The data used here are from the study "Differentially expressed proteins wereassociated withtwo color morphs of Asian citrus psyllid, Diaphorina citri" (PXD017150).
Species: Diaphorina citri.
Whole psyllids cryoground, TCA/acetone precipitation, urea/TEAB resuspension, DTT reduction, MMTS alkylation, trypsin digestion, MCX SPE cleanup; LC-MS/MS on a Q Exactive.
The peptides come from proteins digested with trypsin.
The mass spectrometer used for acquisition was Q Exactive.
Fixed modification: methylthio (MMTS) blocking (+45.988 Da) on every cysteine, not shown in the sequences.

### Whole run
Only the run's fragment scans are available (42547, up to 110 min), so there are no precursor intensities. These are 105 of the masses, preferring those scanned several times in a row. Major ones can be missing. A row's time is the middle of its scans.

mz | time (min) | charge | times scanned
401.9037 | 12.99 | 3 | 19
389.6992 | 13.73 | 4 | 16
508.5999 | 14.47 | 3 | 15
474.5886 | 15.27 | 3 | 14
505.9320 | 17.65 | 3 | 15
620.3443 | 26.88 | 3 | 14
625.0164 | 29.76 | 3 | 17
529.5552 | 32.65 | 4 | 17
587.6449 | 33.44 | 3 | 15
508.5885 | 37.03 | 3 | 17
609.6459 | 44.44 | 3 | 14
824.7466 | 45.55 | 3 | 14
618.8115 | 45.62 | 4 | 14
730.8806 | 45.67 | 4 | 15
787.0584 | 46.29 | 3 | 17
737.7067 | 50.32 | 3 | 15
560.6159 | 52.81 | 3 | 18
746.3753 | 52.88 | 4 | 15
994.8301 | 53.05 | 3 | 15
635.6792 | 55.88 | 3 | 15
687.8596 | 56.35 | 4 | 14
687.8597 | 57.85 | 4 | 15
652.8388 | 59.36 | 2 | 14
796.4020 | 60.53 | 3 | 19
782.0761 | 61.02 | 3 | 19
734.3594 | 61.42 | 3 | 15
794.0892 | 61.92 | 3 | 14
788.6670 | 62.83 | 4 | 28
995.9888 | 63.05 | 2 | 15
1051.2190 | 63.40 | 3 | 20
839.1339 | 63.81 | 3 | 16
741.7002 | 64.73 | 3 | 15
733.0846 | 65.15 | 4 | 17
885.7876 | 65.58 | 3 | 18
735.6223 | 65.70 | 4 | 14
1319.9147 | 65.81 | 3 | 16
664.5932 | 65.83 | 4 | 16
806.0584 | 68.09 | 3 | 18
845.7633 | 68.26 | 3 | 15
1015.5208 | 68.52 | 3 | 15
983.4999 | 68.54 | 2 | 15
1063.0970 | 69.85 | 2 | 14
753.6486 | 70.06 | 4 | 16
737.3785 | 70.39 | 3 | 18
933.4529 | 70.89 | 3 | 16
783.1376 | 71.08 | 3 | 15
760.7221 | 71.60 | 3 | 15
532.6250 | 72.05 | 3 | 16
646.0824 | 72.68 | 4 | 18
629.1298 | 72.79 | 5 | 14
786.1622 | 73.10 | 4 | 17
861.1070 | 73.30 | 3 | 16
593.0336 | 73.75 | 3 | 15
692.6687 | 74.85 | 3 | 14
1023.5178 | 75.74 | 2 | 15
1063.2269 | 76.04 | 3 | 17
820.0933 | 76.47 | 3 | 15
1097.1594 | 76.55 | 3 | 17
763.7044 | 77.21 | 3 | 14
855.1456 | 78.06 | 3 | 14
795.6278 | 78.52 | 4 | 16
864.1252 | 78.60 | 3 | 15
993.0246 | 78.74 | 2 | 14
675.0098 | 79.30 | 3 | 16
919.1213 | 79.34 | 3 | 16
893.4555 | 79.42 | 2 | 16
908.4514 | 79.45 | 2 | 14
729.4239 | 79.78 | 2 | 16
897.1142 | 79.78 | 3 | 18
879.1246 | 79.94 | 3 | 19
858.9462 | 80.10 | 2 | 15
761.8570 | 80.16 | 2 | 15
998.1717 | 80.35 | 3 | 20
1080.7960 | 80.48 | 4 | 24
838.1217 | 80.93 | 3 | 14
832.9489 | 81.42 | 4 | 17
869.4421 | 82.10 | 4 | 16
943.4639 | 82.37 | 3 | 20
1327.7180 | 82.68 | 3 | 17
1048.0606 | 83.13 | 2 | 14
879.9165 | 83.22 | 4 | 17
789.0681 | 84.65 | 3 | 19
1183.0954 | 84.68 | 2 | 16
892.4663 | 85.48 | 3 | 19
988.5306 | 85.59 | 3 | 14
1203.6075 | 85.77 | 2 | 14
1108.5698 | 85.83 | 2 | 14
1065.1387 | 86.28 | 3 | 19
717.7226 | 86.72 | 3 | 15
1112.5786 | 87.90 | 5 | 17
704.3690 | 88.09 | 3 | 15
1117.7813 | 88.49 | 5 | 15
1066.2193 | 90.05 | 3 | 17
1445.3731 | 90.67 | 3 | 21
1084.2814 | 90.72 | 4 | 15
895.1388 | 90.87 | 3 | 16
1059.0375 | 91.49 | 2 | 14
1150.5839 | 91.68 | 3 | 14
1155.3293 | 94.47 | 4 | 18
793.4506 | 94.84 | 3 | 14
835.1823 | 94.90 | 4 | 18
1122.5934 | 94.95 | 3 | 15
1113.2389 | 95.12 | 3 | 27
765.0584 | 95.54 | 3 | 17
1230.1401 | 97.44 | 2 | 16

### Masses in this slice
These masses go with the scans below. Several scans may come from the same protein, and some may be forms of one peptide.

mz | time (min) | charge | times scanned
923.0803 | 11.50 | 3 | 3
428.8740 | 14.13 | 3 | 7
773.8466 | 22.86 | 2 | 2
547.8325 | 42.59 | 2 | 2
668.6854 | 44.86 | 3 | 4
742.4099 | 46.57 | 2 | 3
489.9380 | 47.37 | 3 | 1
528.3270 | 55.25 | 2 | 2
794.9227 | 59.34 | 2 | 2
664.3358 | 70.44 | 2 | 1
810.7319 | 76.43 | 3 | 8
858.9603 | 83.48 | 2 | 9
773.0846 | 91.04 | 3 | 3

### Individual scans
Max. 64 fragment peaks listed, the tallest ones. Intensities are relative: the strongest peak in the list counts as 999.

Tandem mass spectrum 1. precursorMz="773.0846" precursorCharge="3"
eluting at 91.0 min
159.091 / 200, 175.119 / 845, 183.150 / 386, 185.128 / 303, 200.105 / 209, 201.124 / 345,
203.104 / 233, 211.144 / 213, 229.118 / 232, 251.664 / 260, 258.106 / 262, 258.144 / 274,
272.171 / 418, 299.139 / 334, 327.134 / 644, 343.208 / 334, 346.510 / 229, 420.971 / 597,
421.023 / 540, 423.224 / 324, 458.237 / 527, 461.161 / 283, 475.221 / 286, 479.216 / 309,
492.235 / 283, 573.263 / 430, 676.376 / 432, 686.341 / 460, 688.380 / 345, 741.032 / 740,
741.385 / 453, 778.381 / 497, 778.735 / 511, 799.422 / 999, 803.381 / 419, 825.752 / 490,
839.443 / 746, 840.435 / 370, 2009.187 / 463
Interpreted peaks: 175.119 (y1); 272.171 (y2); 299.139 (a2); 327.134 (b2); 343.208 (y3); 458.237 (y4); 573.263 (y5); 686.341 (y6); 799.422 (y7)
Shortlist:
1) YYILPDSLPLETLLIDDAPR | 0.90
Protein: Small nuclear ribonucleoprotein Sm D1 (LOC103515045, A0A1S3DCH9)

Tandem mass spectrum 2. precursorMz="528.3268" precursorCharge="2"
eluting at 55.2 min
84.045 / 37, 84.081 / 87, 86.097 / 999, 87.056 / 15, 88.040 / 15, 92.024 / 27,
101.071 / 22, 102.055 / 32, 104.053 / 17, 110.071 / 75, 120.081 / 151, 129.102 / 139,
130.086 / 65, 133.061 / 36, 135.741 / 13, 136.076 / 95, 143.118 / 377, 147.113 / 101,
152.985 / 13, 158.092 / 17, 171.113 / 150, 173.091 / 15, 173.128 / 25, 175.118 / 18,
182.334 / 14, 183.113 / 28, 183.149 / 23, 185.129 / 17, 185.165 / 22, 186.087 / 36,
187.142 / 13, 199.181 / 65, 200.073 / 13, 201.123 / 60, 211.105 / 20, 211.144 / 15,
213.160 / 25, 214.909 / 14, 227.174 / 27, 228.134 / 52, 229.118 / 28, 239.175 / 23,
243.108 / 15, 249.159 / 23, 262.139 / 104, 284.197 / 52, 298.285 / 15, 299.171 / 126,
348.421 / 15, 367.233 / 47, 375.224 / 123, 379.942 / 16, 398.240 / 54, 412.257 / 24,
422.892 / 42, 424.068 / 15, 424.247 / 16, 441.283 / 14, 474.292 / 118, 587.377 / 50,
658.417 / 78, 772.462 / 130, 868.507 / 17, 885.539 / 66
Interpreted peaks: 84.081 (imm. K-NH3); 86.097 (imm. L/I); 87.056 (imm. N); 88.040 (imm. D); 129.102 (y1-H2O); 130.086 (y1-NH3); 143.118 (a2); 147.113 (y1); 158.092 (internal NA-CO); 171.113 (b2); 185.129 (internal AI); 185.165 (internal IV-CO); 186.087 (internal NA); 199.181 (internal LL-CO); 201.123 (internal LD-CO); 213.160 (internal IV); 227.174 (internal LL); 228.134 (internal LN); 229.118 (internal LD); 262.139 (y2); 284.197 (b3); 299.171 (internal LNA); 375.224 (y3); 398.240 (b4); 412.257 (internal LLNA); 474.292 (y4); 587.377 (y5); 658.417 (y6); 772.462 (y7); 868.507 (y8-NH3); 885.539 (y8)
Shortlist:
1) GLLNAIVLDK | 0.99
Protein: Ornithine aminotransferase (LOC103519906, A0A3Q0JEY1)

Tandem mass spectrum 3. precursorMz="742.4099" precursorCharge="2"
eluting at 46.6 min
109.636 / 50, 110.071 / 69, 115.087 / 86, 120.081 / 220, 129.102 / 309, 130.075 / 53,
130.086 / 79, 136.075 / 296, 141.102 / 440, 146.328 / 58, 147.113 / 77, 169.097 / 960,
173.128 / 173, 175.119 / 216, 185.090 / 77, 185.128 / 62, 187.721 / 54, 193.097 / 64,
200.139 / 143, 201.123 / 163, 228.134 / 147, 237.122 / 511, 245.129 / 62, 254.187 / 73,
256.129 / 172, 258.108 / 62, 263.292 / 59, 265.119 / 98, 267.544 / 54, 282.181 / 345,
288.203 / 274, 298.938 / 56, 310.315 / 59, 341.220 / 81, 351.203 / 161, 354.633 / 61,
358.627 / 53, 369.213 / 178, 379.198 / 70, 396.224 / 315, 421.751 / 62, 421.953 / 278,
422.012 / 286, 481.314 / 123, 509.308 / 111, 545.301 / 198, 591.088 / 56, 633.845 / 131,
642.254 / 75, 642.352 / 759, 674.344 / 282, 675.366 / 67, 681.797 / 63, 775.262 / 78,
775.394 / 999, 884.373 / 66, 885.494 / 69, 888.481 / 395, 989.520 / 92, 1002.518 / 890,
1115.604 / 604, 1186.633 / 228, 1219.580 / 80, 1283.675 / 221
Interpreted peaks: 141.102 (internal PA-CO); 169.097 (internal PA); 173.128 (a2); 175.119 (y1); 185.090 (internal SP); 185.128 (internal AL); 200.139 (internal LN-CO); 201.123 (b2); 228.134 (internal LN); 256.129 (internal SPA); 258.108 (internal EQ); 282.181 (internal PAL); 288.203 (y2); 341.220 (a4); 351.203 (b4-H2O); 369.213 (b4); 379.198 (y6-H2O²⁺); 396.224 (internal PALN); 509.308 (internal PALNI); 545.301 (y4); 633.845 (y11-NH3²⁺); 642.352 (y11²⁺); 674.344 (y5); 775.394 (y6); 888.481 (y7); 1002.518 (y8); 1115.604 (y9); 1186.633 (y10)
Shortlist:
1) LSPALNITEQELR | 0.99
Protein: Ornithine aminotransferase (LOC103519906, A0A3Q0JEY1)

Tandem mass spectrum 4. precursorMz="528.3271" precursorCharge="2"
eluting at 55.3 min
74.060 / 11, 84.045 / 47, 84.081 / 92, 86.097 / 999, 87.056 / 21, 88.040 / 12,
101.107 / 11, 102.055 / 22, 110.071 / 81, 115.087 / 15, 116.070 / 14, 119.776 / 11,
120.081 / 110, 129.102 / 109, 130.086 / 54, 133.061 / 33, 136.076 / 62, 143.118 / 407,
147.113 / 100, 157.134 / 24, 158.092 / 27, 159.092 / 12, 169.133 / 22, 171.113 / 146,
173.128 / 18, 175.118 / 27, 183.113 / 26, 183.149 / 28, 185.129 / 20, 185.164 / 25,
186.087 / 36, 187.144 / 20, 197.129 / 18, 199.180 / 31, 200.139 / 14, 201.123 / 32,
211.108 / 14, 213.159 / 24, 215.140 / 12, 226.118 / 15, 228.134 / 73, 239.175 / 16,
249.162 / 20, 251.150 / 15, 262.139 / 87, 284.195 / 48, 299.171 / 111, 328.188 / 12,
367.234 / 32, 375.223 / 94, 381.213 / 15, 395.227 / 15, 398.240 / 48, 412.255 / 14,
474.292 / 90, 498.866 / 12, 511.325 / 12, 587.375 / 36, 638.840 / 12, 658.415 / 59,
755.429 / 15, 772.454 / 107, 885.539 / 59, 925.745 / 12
The same precursor as scan 2 and at about the same time. Shared peaks include that scan's y1, y2, y3, y4, y5, y6, y7 and y8.
Interpreted peaks: 84.081 (imm. K-NH3); 86.097 (imm. L/I); 87.056 (imm. N); 88.040 (imm. D); 101.107 (imm. K); 129.102 (y1-H2O); 130.086 (y1-NH3); 143.118 (a2); 147.113 (y1); 157.134 (internal AI-CO); 158.092 (internal NA-CO); 171.113 (b2); 185.129 (internal AI); 185.164 (internal IV-CO); 186.087 (internal NA); 200.139 (internal LN-CO); 213.159 (internal IV); 228.134 (internal LN); 262.139 (y2); 284.195 (b3); 299.171 (internal LNA); 328.188 (internal VLD); 375.223 (y3); 381.213 (b4-NH3); 398.240 (b4); 412.255 (internal LLNA); 474.292 (y4); 587.375 (y5); 658.415 (y6); 755.429 (y7-NH3); 772.454 (y7); 885.539 (y8)
Shortlist:
1) GLLNAIVLDK | 0.99
Protein: Ornithine aminotransferase (LOC103519906, A0A3Q0JEY1)

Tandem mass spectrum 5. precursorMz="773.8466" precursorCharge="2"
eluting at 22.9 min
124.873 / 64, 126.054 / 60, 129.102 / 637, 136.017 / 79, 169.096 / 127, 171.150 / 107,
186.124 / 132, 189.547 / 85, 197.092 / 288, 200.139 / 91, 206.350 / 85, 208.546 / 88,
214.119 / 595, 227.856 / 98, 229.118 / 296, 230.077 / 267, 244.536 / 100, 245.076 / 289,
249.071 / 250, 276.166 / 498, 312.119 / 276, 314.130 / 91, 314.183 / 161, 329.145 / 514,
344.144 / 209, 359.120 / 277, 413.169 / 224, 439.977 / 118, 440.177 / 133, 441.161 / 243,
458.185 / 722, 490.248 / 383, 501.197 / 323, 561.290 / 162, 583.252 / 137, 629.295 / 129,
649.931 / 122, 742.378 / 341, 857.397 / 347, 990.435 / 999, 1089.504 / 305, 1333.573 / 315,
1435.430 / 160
Interpreted peaks: 186.124 (a2); 197.092 (b2-NH3); 200.139 (internal AK); 214.119 (b2); 229.118 (internal EV); 230.077 (internal ND); 245.076 (internal DE); 249.071 (y2); 312.119 (b3-NH3); 314.183 (internal NAK); 329.145 (b3); 344.144 (y3-H2O); 359.120 (internal NDE); 440.177 (b4-H2O); 441.161 (b4-NH3); 458.185 (b4); 490.248 (y4); 561.290 (y5); 990.435 (y9); 1089.504 (y10); 1333.573 (y12)
Shortlist:
1) VNDEVGEENAKIDD | 0.99
Protein: Uncharacterized protein LOC103515999 (LOC103515999, A0A1S3DCT9)

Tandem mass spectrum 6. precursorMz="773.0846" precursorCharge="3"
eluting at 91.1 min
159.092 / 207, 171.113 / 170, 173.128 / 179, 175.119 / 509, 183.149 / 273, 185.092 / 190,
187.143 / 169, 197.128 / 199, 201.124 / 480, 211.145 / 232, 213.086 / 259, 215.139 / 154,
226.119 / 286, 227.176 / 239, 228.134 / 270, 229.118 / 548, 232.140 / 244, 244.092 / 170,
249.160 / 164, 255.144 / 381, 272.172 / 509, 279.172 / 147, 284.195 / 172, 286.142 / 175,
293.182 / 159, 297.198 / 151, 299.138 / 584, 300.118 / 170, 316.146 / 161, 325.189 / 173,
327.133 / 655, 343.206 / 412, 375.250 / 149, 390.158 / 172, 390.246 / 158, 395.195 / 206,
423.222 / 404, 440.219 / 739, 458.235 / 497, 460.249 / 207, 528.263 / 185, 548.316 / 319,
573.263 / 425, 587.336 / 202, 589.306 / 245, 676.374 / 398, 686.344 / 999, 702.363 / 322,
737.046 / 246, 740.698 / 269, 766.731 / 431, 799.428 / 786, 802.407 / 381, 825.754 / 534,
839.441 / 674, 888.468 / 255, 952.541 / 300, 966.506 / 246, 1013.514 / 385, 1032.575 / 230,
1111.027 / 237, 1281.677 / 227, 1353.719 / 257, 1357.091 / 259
The same precursor as scan 1 and at about the same time. Shared peaks include that scan's b2, y1, y2, y3, y4, y5, y6 and y7.
Interpreted peaks: 175.119 (y1); 255.144 (y2-NH3); 272.172 (y2); 299.138 (a2); 300.118 (internal PDS); 327.133 (b2); 343.206 (y3); 440.219 (b3); 458.235 (y4); 573.263 (y5); 686.344 (y6); 799.428 (y7)
Shortlist:
1) YYILPDSLPLETLLIDDAPR | 0.90
Protein: Small nuclear ribonucleoprotein Sm D1 (LOC103515045, A0A1S3DCH9)

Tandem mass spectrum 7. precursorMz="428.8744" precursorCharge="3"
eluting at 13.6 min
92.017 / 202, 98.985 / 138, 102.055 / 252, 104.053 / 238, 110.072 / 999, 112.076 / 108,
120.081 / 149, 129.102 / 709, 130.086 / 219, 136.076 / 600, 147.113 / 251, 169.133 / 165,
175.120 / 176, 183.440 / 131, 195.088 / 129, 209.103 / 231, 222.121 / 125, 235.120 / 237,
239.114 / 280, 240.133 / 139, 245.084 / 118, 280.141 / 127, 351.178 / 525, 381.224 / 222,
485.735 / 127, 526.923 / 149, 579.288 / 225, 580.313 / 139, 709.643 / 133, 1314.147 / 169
Interpreted peaks: -
Shortlist: not identified

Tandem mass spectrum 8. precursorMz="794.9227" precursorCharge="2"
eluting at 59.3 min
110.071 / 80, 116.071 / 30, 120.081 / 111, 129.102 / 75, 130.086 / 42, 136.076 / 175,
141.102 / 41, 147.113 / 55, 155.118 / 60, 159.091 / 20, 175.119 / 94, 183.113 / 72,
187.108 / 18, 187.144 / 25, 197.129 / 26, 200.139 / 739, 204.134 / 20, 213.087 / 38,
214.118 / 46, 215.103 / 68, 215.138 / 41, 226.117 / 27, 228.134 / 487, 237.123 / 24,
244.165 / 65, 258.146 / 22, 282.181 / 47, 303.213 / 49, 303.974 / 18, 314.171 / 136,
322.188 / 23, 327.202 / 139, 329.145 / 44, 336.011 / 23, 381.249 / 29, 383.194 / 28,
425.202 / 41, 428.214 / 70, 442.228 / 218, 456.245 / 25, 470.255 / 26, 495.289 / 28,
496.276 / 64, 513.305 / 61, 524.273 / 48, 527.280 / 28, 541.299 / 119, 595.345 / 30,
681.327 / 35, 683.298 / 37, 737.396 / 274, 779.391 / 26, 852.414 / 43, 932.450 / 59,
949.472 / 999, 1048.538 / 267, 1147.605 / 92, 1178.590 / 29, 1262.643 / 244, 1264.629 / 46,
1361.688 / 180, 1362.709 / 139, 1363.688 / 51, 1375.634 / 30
Interpreted peaks: 120.081 (imm. F); 175.119 (y1); 187.108 (internal VD-CO); 197.129 (internal VP); 200.139 (a2); 213.087 (internal PD); 215.103 (internal VD); 228.134 (b2); 258.146 (internal LGS); 314.171 (internal VDV); 322.188 (y2); 327.202 (b3); 425.202 (b4-NH3); 442.228 (b4); 513.305 (a5); 524.273 (b5-NH3); 541.299 (b5); 737.396 (y7); 852.414 (y8); 932.450 (y9-NH3); 949.472 (y9); 1048.538 (y10); 1147.605 (y11); 1262.643 (y12); 1361.688 (y13)
Shortlist:
1) NIVDVVPDTGLGSFR | 0.99
Protein: Uncharacterized protein LOC103515999 (LOC103515999, A0A1S3DCT9)

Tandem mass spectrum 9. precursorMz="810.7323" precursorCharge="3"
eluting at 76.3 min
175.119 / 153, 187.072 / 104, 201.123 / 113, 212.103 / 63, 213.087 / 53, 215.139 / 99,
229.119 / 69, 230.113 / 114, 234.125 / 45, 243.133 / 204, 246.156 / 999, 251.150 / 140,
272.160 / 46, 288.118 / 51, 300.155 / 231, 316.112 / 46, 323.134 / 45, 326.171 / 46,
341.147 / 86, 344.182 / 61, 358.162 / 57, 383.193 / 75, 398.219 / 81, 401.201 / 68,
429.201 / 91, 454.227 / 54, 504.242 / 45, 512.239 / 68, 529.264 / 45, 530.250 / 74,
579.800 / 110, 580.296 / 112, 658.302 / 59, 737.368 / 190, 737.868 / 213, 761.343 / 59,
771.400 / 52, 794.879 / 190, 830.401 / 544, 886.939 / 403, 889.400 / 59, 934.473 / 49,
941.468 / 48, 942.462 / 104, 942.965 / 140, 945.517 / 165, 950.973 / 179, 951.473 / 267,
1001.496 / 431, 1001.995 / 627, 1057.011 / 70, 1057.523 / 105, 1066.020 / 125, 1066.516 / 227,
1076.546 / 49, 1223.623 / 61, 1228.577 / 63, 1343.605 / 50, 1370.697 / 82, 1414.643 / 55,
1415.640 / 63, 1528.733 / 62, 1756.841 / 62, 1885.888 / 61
Interpreted peaks: -
Shortlist: unidentified

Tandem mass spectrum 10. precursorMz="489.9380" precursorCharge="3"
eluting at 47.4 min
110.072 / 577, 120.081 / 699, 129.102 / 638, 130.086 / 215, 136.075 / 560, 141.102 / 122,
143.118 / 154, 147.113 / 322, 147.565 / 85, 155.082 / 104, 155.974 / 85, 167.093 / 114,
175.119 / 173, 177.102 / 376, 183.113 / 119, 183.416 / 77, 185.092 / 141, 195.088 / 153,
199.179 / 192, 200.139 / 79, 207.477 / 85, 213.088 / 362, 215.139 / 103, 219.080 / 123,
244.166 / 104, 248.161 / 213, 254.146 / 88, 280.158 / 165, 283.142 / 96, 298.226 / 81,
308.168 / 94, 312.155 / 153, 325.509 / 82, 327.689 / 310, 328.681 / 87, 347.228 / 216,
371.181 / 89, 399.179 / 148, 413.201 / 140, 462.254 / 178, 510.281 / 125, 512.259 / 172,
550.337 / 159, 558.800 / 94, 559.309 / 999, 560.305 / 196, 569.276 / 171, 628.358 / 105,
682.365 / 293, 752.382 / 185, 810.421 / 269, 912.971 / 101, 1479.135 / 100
Interpreted peaks: 110.072 (imm. H); 120.081 (imm. F); 129.102 (y1-H2O); 130.086 (y1-NH3); 147.113 (y1); 167.093 (internal GH-CO); 177.102 (a2); 185.092 (internal PD-CO); 195.088 (internal GH); 213.088 (internal PD); 248.161 (y2); 280.158 (y5²⁺); 308.168 (internal GHI); 312.155 (internal VPD); 347.228 (y3); 371.181 (a4); 399.179 (b4); 413.201 (internal PDVT); 462.254 (y4); 512.259 (b5); 559.309 (y5); 569.276 (b6); 682.365 (b7); 810.421 (b8)
Shortlist:
1) GFGHIGIQVPDVTK | 0.99
Protein: lactoylglutathione lyase (LOC103507437, A0A1S3CXY6)

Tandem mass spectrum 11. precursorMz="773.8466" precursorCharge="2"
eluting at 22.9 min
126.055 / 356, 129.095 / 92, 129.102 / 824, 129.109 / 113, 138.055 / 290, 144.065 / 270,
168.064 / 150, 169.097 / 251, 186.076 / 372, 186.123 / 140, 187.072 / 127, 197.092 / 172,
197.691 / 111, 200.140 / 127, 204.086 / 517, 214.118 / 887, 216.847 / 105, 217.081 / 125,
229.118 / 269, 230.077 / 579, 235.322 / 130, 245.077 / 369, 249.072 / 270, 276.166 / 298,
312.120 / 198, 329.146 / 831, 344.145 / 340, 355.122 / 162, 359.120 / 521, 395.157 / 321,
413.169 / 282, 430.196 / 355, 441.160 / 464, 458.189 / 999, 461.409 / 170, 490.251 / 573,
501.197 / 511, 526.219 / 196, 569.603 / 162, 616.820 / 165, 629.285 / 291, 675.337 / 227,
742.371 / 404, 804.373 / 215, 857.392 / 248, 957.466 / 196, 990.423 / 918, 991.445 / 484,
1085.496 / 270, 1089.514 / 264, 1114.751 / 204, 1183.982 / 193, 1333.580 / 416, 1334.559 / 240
The same precursor as scan 5 and at about the same time. Recurring here: scan 5's b2, b3, b4, y2, y4, y10 and y12.
Interpreted peaks: 186.123 (a2); 197.092 (b2-NH3); 214.118 (b2); 249.072 (y2); 312.120 (b3-NH3); 329.146 (b3); 344.145 (y3-H2O); 359.120 (internal NDE); 430.196 (a4); 441.160 (b4-NH3); 458.189 (b4); 490.251 (y4); 675.337 (y6); 804.373 (y7); 1089.514 (y10); 1333.580 (y12)
Shortlist:
1) VNDEVGEENAKIDD | 0.99
Protein: Uncharacterized protein LOC103515999 (LOC103515999, A0A1S3DCT9)

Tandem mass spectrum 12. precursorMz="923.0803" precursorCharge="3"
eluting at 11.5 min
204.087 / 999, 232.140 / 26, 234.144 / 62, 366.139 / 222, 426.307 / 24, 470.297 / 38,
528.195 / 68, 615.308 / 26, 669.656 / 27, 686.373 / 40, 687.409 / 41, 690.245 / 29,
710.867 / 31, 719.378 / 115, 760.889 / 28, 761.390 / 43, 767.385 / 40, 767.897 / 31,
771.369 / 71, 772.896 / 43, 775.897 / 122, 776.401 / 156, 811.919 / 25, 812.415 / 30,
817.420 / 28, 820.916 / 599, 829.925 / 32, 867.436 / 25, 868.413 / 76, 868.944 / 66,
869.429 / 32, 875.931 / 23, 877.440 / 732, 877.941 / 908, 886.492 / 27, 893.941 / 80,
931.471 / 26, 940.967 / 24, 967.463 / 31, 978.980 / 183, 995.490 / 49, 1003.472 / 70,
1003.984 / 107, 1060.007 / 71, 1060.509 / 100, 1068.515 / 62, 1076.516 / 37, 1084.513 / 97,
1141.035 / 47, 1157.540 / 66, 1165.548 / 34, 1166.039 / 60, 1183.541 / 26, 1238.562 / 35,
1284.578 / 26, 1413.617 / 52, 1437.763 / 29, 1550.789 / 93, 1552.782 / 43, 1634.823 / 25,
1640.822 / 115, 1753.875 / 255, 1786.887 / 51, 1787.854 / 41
Interpreted peaks: 204.087 (HexNAc oxonium); 234.144 (y2); 366.139 (HexHexNAc oxonium); 470.297 (b4); 528.195 (Hex2HexNAc oxonium); 686.373 (b6); 775.897 (Y0²⁺); 776.401 (Y0²⁺ 13C); 877.440 (Y1²⁺); 877.941 (Y1²⁺ 13C); 886.492 (b8); 978.980 (Y2²⁺); 1060.007 (Y3²⁺); 1060.509 (Y3²⁺ 13C); 1141.035 (Y4²⁺); 1550.789 (Y0); 1753.875 (Y1)
Shortlist:
1) VLKETDTVN[Glycan:HexNAc2Hex5]STESK | 0.90
Protein: Uncharacterized protein LOC103515999 (LOC103515999, A0A1S3DCT9)

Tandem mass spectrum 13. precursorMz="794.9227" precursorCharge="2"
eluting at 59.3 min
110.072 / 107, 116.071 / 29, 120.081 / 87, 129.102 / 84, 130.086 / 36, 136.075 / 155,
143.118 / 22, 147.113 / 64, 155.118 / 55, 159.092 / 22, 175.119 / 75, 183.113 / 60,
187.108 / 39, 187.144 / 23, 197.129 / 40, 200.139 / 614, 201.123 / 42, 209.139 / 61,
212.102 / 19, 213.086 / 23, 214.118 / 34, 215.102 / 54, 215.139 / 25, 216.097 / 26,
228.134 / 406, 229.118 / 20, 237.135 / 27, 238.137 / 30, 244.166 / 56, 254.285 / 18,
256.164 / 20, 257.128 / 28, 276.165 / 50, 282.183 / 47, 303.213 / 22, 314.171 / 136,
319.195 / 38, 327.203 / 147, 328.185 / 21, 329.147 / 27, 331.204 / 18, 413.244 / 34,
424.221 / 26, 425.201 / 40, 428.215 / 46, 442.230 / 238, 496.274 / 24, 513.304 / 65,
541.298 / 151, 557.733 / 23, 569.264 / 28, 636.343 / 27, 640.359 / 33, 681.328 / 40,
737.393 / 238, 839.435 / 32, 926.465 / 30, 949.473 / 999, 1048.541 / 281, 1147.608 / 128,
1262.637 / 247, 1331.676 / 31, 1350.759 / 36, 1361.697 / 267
Same precursor as scan 8 and at about the same time. The peaks in common include scan 8's b5, y1, y7, y9, y10, y11, y12 and y13.
Interpreted peaks: 120.081 (imm. F); 175.119 (y1); 187.108 (internal VD-CO); 197.129 (internal VP); 200.139 (a2); 213.086 (internal PD); 215.102 (internal VD); 228.134 (b2); 314.171 (internal VDV); 327.203 (b3); 328.185 (internal IVD); 424.221 (b4-H2O); 425.201 (b4-NH3); 442.230 (b4); 513.304 (a5); 541.298 (b5); 636.343 (y6); 640.359 (b6); 737.393 (y7); 949.473 (y9); 1048.541 (y10); 1147.608 (y11); 1262.637 (y12); 1361.697 (y13)
Shortlist:
1) NIVDVVPDTGLGSFR | 0.99
Protein: Uncharacterized protein LOC103515999 (LOC103515999, A0A1S3DCT9)

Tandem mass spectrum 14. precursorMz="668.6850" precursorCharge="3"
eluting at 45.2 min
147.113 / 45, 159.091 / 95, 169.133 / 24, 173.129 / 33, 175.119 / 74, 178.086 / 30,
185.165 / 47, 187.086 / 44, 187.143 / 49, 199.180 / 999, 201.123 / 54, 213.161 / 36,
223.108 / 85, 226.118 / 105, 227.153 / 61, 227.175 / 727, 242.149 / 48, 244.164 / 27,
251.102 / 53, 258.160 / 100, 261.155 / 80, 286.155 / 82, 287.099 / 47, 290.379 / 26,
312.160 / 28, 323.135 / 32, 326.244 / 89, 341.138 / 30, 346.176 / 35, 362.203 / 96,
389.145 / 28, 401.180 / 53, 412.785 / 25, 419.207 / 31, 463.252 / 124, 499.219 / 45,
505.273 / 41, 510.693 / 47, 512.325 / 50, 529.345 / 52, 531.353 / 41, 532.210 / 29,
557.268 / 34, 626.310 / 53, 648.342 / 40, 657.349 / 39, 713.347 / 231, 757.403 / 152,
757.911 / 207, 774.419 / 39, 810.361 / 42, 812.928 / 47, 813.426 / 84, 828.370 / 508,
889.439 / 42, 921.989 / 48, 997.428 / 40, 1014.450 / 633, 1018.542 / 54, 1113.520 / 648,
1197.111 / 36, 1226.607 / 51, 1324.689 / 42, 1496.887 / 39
Interpreted peaks: -
Shortlist: no confident match

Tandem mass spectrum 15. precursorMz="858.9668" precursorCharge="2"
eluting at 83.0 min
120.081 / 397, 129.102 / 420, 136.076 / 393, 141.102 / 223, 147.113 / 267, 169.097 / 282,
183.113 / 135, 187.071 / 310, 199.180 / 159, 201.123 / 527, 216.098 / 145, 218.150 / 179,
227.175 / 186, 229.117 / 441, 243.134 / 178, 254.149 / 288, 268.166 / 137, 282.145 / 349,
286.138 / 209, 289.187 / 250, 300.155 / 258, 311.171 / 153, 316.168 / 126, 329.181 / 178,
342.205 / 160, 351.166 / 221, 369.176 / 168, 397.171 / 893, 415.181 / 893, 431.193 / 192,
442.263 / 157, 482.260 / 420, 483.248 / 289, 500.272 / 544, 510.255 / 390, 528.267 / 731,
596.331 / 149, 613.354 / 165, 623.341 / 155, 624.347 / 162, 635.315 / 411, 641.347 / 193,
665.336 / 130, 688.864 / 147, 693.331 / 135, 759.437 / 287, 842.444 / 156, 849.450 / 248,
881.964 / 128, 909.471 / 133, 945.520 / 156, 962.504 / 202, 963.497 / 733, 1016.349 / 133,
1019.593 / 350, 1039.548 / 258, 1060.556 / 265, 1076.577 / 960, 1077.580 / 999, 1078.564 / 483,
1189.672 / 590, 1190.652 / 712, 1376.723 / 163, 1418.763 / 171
Interpreted peaks: 129.102 (y1-H2O); 147.113 (y1); 187.071 (b2); 199.180 (internal II-CO); 201.123 (y2-NH3); 216.098 (internal NT); 218.150 (y2); 227.175 (internal II); 229.117 (internal LD); 282.145 (b3-H2O); 286.138 (internal GLD); 289.187 (y3); 300.155 (b3); 311.171 (internal INT-H2O); 329.181 (internal INT); 342.205 (internal LDI); 397.171 (b4-H2O); 415.181 (b4); 442.263 (internal IINT); 500.272 (a5); 510.255 (b5-H2O); 528.267 (b5); 613.354 (a6); 623.341 (b6-H2O); 635.315 (y6); 641.347 (b6); 849.450 (y8); 963.497 (y9); 1076.577 (y10); 1077.580 (y10 13C); 1189.672 (y11)
Shortlist:
1) EGLDIIINTINTMAAK | 0.99
Protein: Ornithine aminotransferase (LOC103519906, A0A3Q0JEY1)

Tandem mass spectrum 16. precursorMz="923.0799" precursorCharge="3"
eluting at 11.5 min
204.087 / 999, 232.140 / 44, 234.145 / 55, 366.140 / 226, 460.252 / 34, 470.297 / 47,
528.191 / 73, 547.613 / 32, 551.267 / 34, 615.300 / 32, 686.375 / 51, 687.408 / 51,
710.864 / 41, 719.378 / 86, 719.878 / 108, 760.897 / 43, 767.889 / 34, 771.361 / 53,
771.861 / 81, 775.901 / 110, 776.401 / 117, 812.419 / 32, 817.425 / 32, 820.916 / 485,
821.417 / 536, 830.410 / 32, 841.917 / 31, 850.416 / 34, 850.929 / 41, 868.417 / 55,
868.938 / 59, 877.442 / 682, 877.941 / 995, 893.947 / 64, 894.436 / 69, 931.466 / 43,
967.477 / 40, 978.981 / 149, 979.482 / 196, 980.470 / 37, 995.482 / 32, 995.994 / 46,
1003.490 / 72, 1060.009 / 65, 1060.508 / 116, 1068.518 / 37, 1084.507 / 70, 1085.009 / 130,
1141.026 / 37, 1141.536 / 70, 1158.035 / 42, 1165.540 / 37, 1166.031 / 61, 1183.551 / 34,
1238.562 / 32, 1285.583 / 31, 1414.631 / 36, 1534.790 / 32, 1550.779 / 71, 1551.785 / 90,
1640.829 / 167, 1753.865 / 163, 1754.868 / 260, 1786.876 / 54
Interpreted peaks: 204.087 (HexNAc oxonium); 234.145 (y2); 366.140 (HexHexNAc oxonium); 470.297 (b4); 528.191 (Hex2HexNAc oxonium); 551.267 (y5); 686.375 (b6); 775.901 (Y0²⁺); 776.401 (Y0²⁺ 13C); 877.442 (Y1²⁺); 877.941 (Y1²⁺ 13C); 978.981 (Y2²⁺); 979.482 (Y2²⁺ 13C); 1060.009 (Y3²⁺); 1060.508 (Y3²⁺ 13C); 1141.026 (Y4²⁺); 1141.536 (Y4²⁺ 13C); 1550.779 (Y0); 1551.785 (Y0 13C); 1753.865 (Y1); 1754.868 (Y1 13C)
Shortlist:
1) VLKETDTVN[Glycan:HexNAc2Hex5]STESK | 0.90
Protein: Uncharacterized protein LOC103515999 (LOC103515999, A0A1S3DCT9)

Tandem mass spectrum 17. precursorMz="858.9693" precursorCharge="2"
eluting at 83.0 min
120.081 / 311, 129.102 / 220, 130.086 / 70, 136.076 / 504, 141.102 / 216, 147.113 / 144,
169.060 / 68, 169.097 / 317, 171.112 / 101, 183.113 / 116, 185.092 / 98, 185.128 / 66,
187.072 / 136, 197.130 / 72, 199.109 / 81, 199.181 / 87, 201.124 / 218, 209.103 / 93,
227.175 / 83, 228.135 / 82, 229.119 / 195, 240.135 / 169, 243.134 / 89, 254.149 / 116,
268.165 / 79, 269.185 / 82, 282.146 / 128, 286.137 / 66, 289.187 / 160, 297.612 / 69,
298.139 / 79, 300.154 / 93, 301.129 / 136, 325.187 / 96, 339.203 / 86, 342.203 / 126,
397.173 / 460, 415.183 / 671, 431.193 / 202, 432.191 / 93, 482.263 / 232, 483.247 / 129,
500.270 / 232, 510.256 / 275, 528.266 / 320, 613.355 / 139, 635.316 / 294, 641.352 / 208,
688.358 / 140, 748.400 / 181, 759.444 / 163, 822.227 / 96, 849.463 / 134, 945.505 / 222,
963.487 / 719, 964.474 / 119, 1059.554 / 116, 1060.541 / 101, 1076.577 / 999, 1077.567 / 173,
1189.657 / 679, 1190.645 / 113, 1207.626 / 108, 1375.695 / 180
Same precursor as scan 15 and at about the same time. The peaks in common include scan 15's b6, y1, y3, y6, y8, y9, y10 and y11.
Interpreted peaks: 129.102 (y1-H2O); 130.086 (y1-NH3); 147.113 (y1); 169.060 (b2-H2O); 171.112 (internal GL); 187.072 (b2); 199.181 (internal II-CO); 201.124 (y2-NH3); 227.175 (internal II); 228.135 (internal IN); 229.119 (internal LD); 282.146 (b3-H2O); 289.187 (y3); 300.154 (b3); 342.203 (internal LDI); 397.173 (b4-H2O); 415.183 (b4); 500.270 (a5); 510.256 (b5-H2O); 528.266 (b5); 613.355 (a6); 635.316 (y6); 641.352 (b6); 748.400 (y7); 849.463 (y8); 963.487 (y9); 1059.554 (y10-NH3); 1076.577 (y10); 1189.657 (y11)
Shortlist:
1) EGLDIIINTINTMAAK | 0.90
Protein: Ornithine aminotransferase (LOC103519906, A0A3Q0JEY1)

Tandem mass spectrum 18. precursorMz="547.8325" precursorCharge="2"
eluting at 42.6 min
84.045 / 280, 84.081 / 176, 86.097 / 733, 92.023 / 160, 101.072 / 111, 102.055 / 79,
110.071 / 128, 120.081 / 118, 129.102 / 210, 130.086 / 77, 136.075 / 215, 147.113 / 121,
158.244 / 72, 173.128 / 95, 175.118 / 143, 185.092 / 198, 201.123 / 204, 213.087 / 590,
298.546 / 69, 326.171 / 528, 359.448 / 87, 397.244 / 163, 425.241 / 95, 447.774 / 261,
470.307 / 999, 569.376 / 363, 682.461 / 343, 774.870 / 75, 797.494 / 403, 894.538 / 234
Interpreted peaks: 86.097 (imm. L/I); 173.128 (a2); 175.118 (y1); 185.092 (internal SP); 201.123 (b2); 213.087 (internal PD); 326.171 (internal PDI); 425.241 (internal PDIV); 447.774 (y8²⁺); 470.307 (y4); 569.376 (y5); 682.461 (y6); 797.494 (y7); 894.538 (y8)
Shortlist:
1) LSPDIVPVVR | 0.99
Protein: Ornithine aminotransferase (LOC103519906, A0A3Q0JEY1)

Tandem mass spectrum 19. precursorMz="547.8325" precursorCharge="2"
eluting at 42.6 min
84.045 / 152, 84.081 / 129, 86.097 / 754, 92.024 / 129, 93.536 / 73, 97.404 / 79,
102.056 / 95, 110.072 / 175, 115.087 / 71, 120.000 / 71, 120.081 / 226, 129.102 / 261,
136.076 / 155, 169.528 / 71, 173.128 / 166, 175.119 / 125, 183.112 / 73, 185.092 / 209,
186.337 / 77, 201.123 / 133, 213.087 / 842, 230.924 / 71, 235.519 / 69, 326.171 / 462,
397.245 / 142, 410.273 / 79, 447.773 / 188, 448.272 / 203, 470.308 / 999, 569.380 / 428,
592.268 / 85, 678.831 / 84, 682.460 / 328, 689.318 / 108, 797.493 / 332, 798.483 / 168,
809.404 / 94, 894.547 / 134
Same precursor as scan 18 and at about the same time. Shared peaks include scan 18's b2, y1, y4, y5, y6, y7, y8 and y8²⁺.
Interpreted peaks: 86.097 (imm. L/I); 173.128 (a2); 175.119 (y1); 183.112 (b2-H2O); 185.092 (internal SP); 201.123 (b2); 213.087 (internal PD); 326.171 (internal PDI); 447.773 (y8²⁺); 448.272 (y8²⁺ 13C); 470.308 (y4); 569.380 (y5); 682.460 (y6); 797.493 (y7); 894.547 (y8)
Shortlist:
1) LSPDIVPVVR | 0.99
Protein: Ornithine aminotransferase (LOC103519906, A0A3Q0JEY1)

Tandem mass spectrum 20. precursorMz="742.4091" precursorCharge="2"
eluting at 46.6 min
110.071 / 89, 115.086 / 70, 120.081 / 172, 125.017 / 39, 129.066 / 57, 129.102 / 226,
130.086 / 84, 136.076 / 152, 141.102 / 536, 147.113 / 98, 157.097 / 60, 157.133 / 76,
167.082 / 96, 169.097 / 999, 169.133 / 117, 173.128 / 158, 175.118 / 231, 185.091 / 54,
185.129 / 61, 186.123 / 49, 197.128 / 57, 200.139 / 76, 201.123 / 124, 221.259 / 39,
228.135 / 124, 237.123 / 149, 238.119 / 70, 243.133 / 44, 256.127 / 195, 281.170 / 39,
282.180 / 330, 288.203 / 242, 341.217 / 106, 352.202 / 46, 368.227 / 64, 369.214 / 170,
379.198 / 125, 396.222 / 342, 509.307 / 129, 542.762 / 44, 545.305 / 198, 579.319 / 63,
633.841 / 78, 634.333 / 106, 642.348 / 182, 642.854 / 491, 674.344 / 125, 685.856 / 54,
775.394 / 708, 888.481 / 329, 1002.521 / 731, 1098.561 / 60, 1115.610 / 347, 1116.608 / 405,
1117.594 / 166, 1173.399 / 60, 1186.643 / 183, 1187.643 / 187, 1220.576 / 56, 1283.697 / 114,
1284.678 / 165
Same precursor as scan 3 and at about the same time. Shared peaks include that scan's y4, y5, y6, y7, y8, y9, y10 and y11²⁺.
Interpreted peaks: 173.128 (a2); 175.118 (y1); 201.123 (b2); 238.119 (internal SPA-H2O); 256.127 (internal SPA); 282.180 (internal PAL); 288.203 (y2); 341.217 (a4); 369.214 (b4); 379.198 (y6-H2O²⁺); 396.222 (internal PALN); 509.307 (internal PALNI); 545.305 (y4); 579.319 (b6-NH3); 633.841 (y11-NH3²⁺); 642.348 (y11²⁺); 674.344 (y5); 775.394 (y6); 888.481 (y7); 1002.521 (y8); 1115.610 (y9); 1116.608 (y9 13C); 1186.643 (y10); 1187.643 (y10 13C); 1283.697 (y11)
Shortlist:
1) LSPALNITEQELR | 0.99
Protein: Ornithine aminotransferase (LOC103519906, A0A3Q0JEY1)

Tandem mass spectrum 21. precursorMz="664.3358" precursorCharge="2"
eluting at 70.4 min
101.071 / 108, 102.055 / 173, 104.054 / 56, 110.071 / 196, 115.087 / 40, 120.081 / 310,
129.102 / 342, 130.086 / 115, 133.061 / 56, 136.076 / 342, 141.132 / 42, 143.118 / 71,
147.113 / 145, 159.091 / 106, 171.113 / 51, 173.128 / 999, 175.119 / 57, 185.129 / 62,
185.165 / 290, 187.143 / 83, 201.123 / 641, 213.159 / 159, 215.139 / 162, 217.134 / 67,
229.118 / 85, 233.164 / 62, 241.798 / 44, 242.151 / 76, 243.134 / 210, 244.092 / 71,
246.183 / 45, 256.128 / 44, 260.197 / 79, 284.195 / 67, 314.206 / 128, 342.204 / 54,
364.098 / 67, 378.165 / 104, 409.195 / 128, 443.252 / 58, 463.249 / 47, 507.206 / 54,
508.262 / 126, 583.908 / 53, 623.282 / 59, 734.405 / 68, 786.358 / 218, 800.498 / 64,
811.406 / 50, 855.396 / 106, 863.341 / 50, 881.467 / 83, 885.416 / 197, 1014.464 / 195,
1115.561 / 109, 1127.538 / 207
Interpreted peaks: 102.055 (imm. E); 129.102 (y1-H2O); 130.086 (y1-NH3); 136.076 (imm. Y); 147.113 (y1); 173.128 (a2); 201.123 (b2); 215.139 (internal LE-CO); 229.118 (internal EV); 243.134 (internal LE); 260.197 (y2); 314.206 (b3); 342.204 (internal LEV); 364.098 (internal DVC); 378.165 (internal VYD); 409.195 (y3); 443.252 (b4); 507.206 (internal EVYD); 508.262 (y4); 623.282 (y5); 786.358 (y6); 885.416 (y7); 1014.464 (y8); 1127.538 (y9)
Shortlist:
1) SILEVYDVCIK | 0.99
Protein: Ornithine aminotransferase (LOC103519906, A0A3Q0JEY1)

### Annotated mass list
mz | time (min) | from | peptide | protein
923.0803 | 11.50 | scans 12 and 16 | VLKETDTVN[Glycan:HexNAc2Hex5]STESK | Uncharacterized protein LOC103515999 (A0A1S3DCT9)
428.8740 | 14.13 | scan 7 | unassigned | -
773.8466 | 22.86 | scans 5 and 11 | VNDEVGEENAKIDD | Uncharacterized protein LOC103515999 (A0A1S3DCT9)
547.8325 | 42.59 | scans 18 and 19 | LSPDIVPVVR | Ornithine aminotransferase (A0A3Q0JEY1)
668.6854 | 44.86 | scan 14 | unassigned | -
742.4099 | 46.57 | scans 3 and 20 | LSPALNITEQELR | Ornithine aminotransferase (A0A3Q0JEY1)
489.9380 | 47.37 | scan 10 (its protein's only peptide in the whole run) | GFGHIGIQVPDVTK | lactoylglutathione lyase (A0A1S3CXY6) (rests on one peptide)
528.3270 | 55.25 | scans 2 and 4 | GLLNAIVLDK | Ornithine aminotransferase (A0A3Q0JEY1)
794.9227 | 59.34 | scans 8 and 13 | NIVDVVPDTGLGSFR | Uncharacterized protein LOC103515999 (A0A1S3DCT9)
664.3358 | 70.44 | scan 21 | SILEVYDVCIK | Ornithine aminotransferase (A0A3Q0JEY1)
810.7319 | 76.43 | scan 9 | unassigned | -
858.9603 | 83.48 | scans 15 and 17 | EGLDIIINTINTMAAK | Ornithine aminotransferase (A0A3Q0JEY1)
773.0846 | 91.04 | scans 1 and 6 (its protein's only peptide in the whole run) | YYILPDSLPLETLLIDDAPR | Small nuclear ribonucleoprotein Sm D1 (A0A1S3DCH9) (rests on one peptide)

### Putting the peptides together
- Scans 2, 3, 4, 15, 17, 18, 19, 20 and 21: 5 peptides of Ornithine aminotransferase (LOC103519906, A0A3Q0JEY1). These scans cover residues 137-146, 149-169 and 187-215 of its 217 residues.
- Scans 5, 8, 11, 12, 13 and 16: 3 peptides of Uncharacterized protein LOC103515999 (LOC103515999, A0A1S3DCT9). These scans cover residues 413-426, 543-556 and 595-609 of its 751 residues.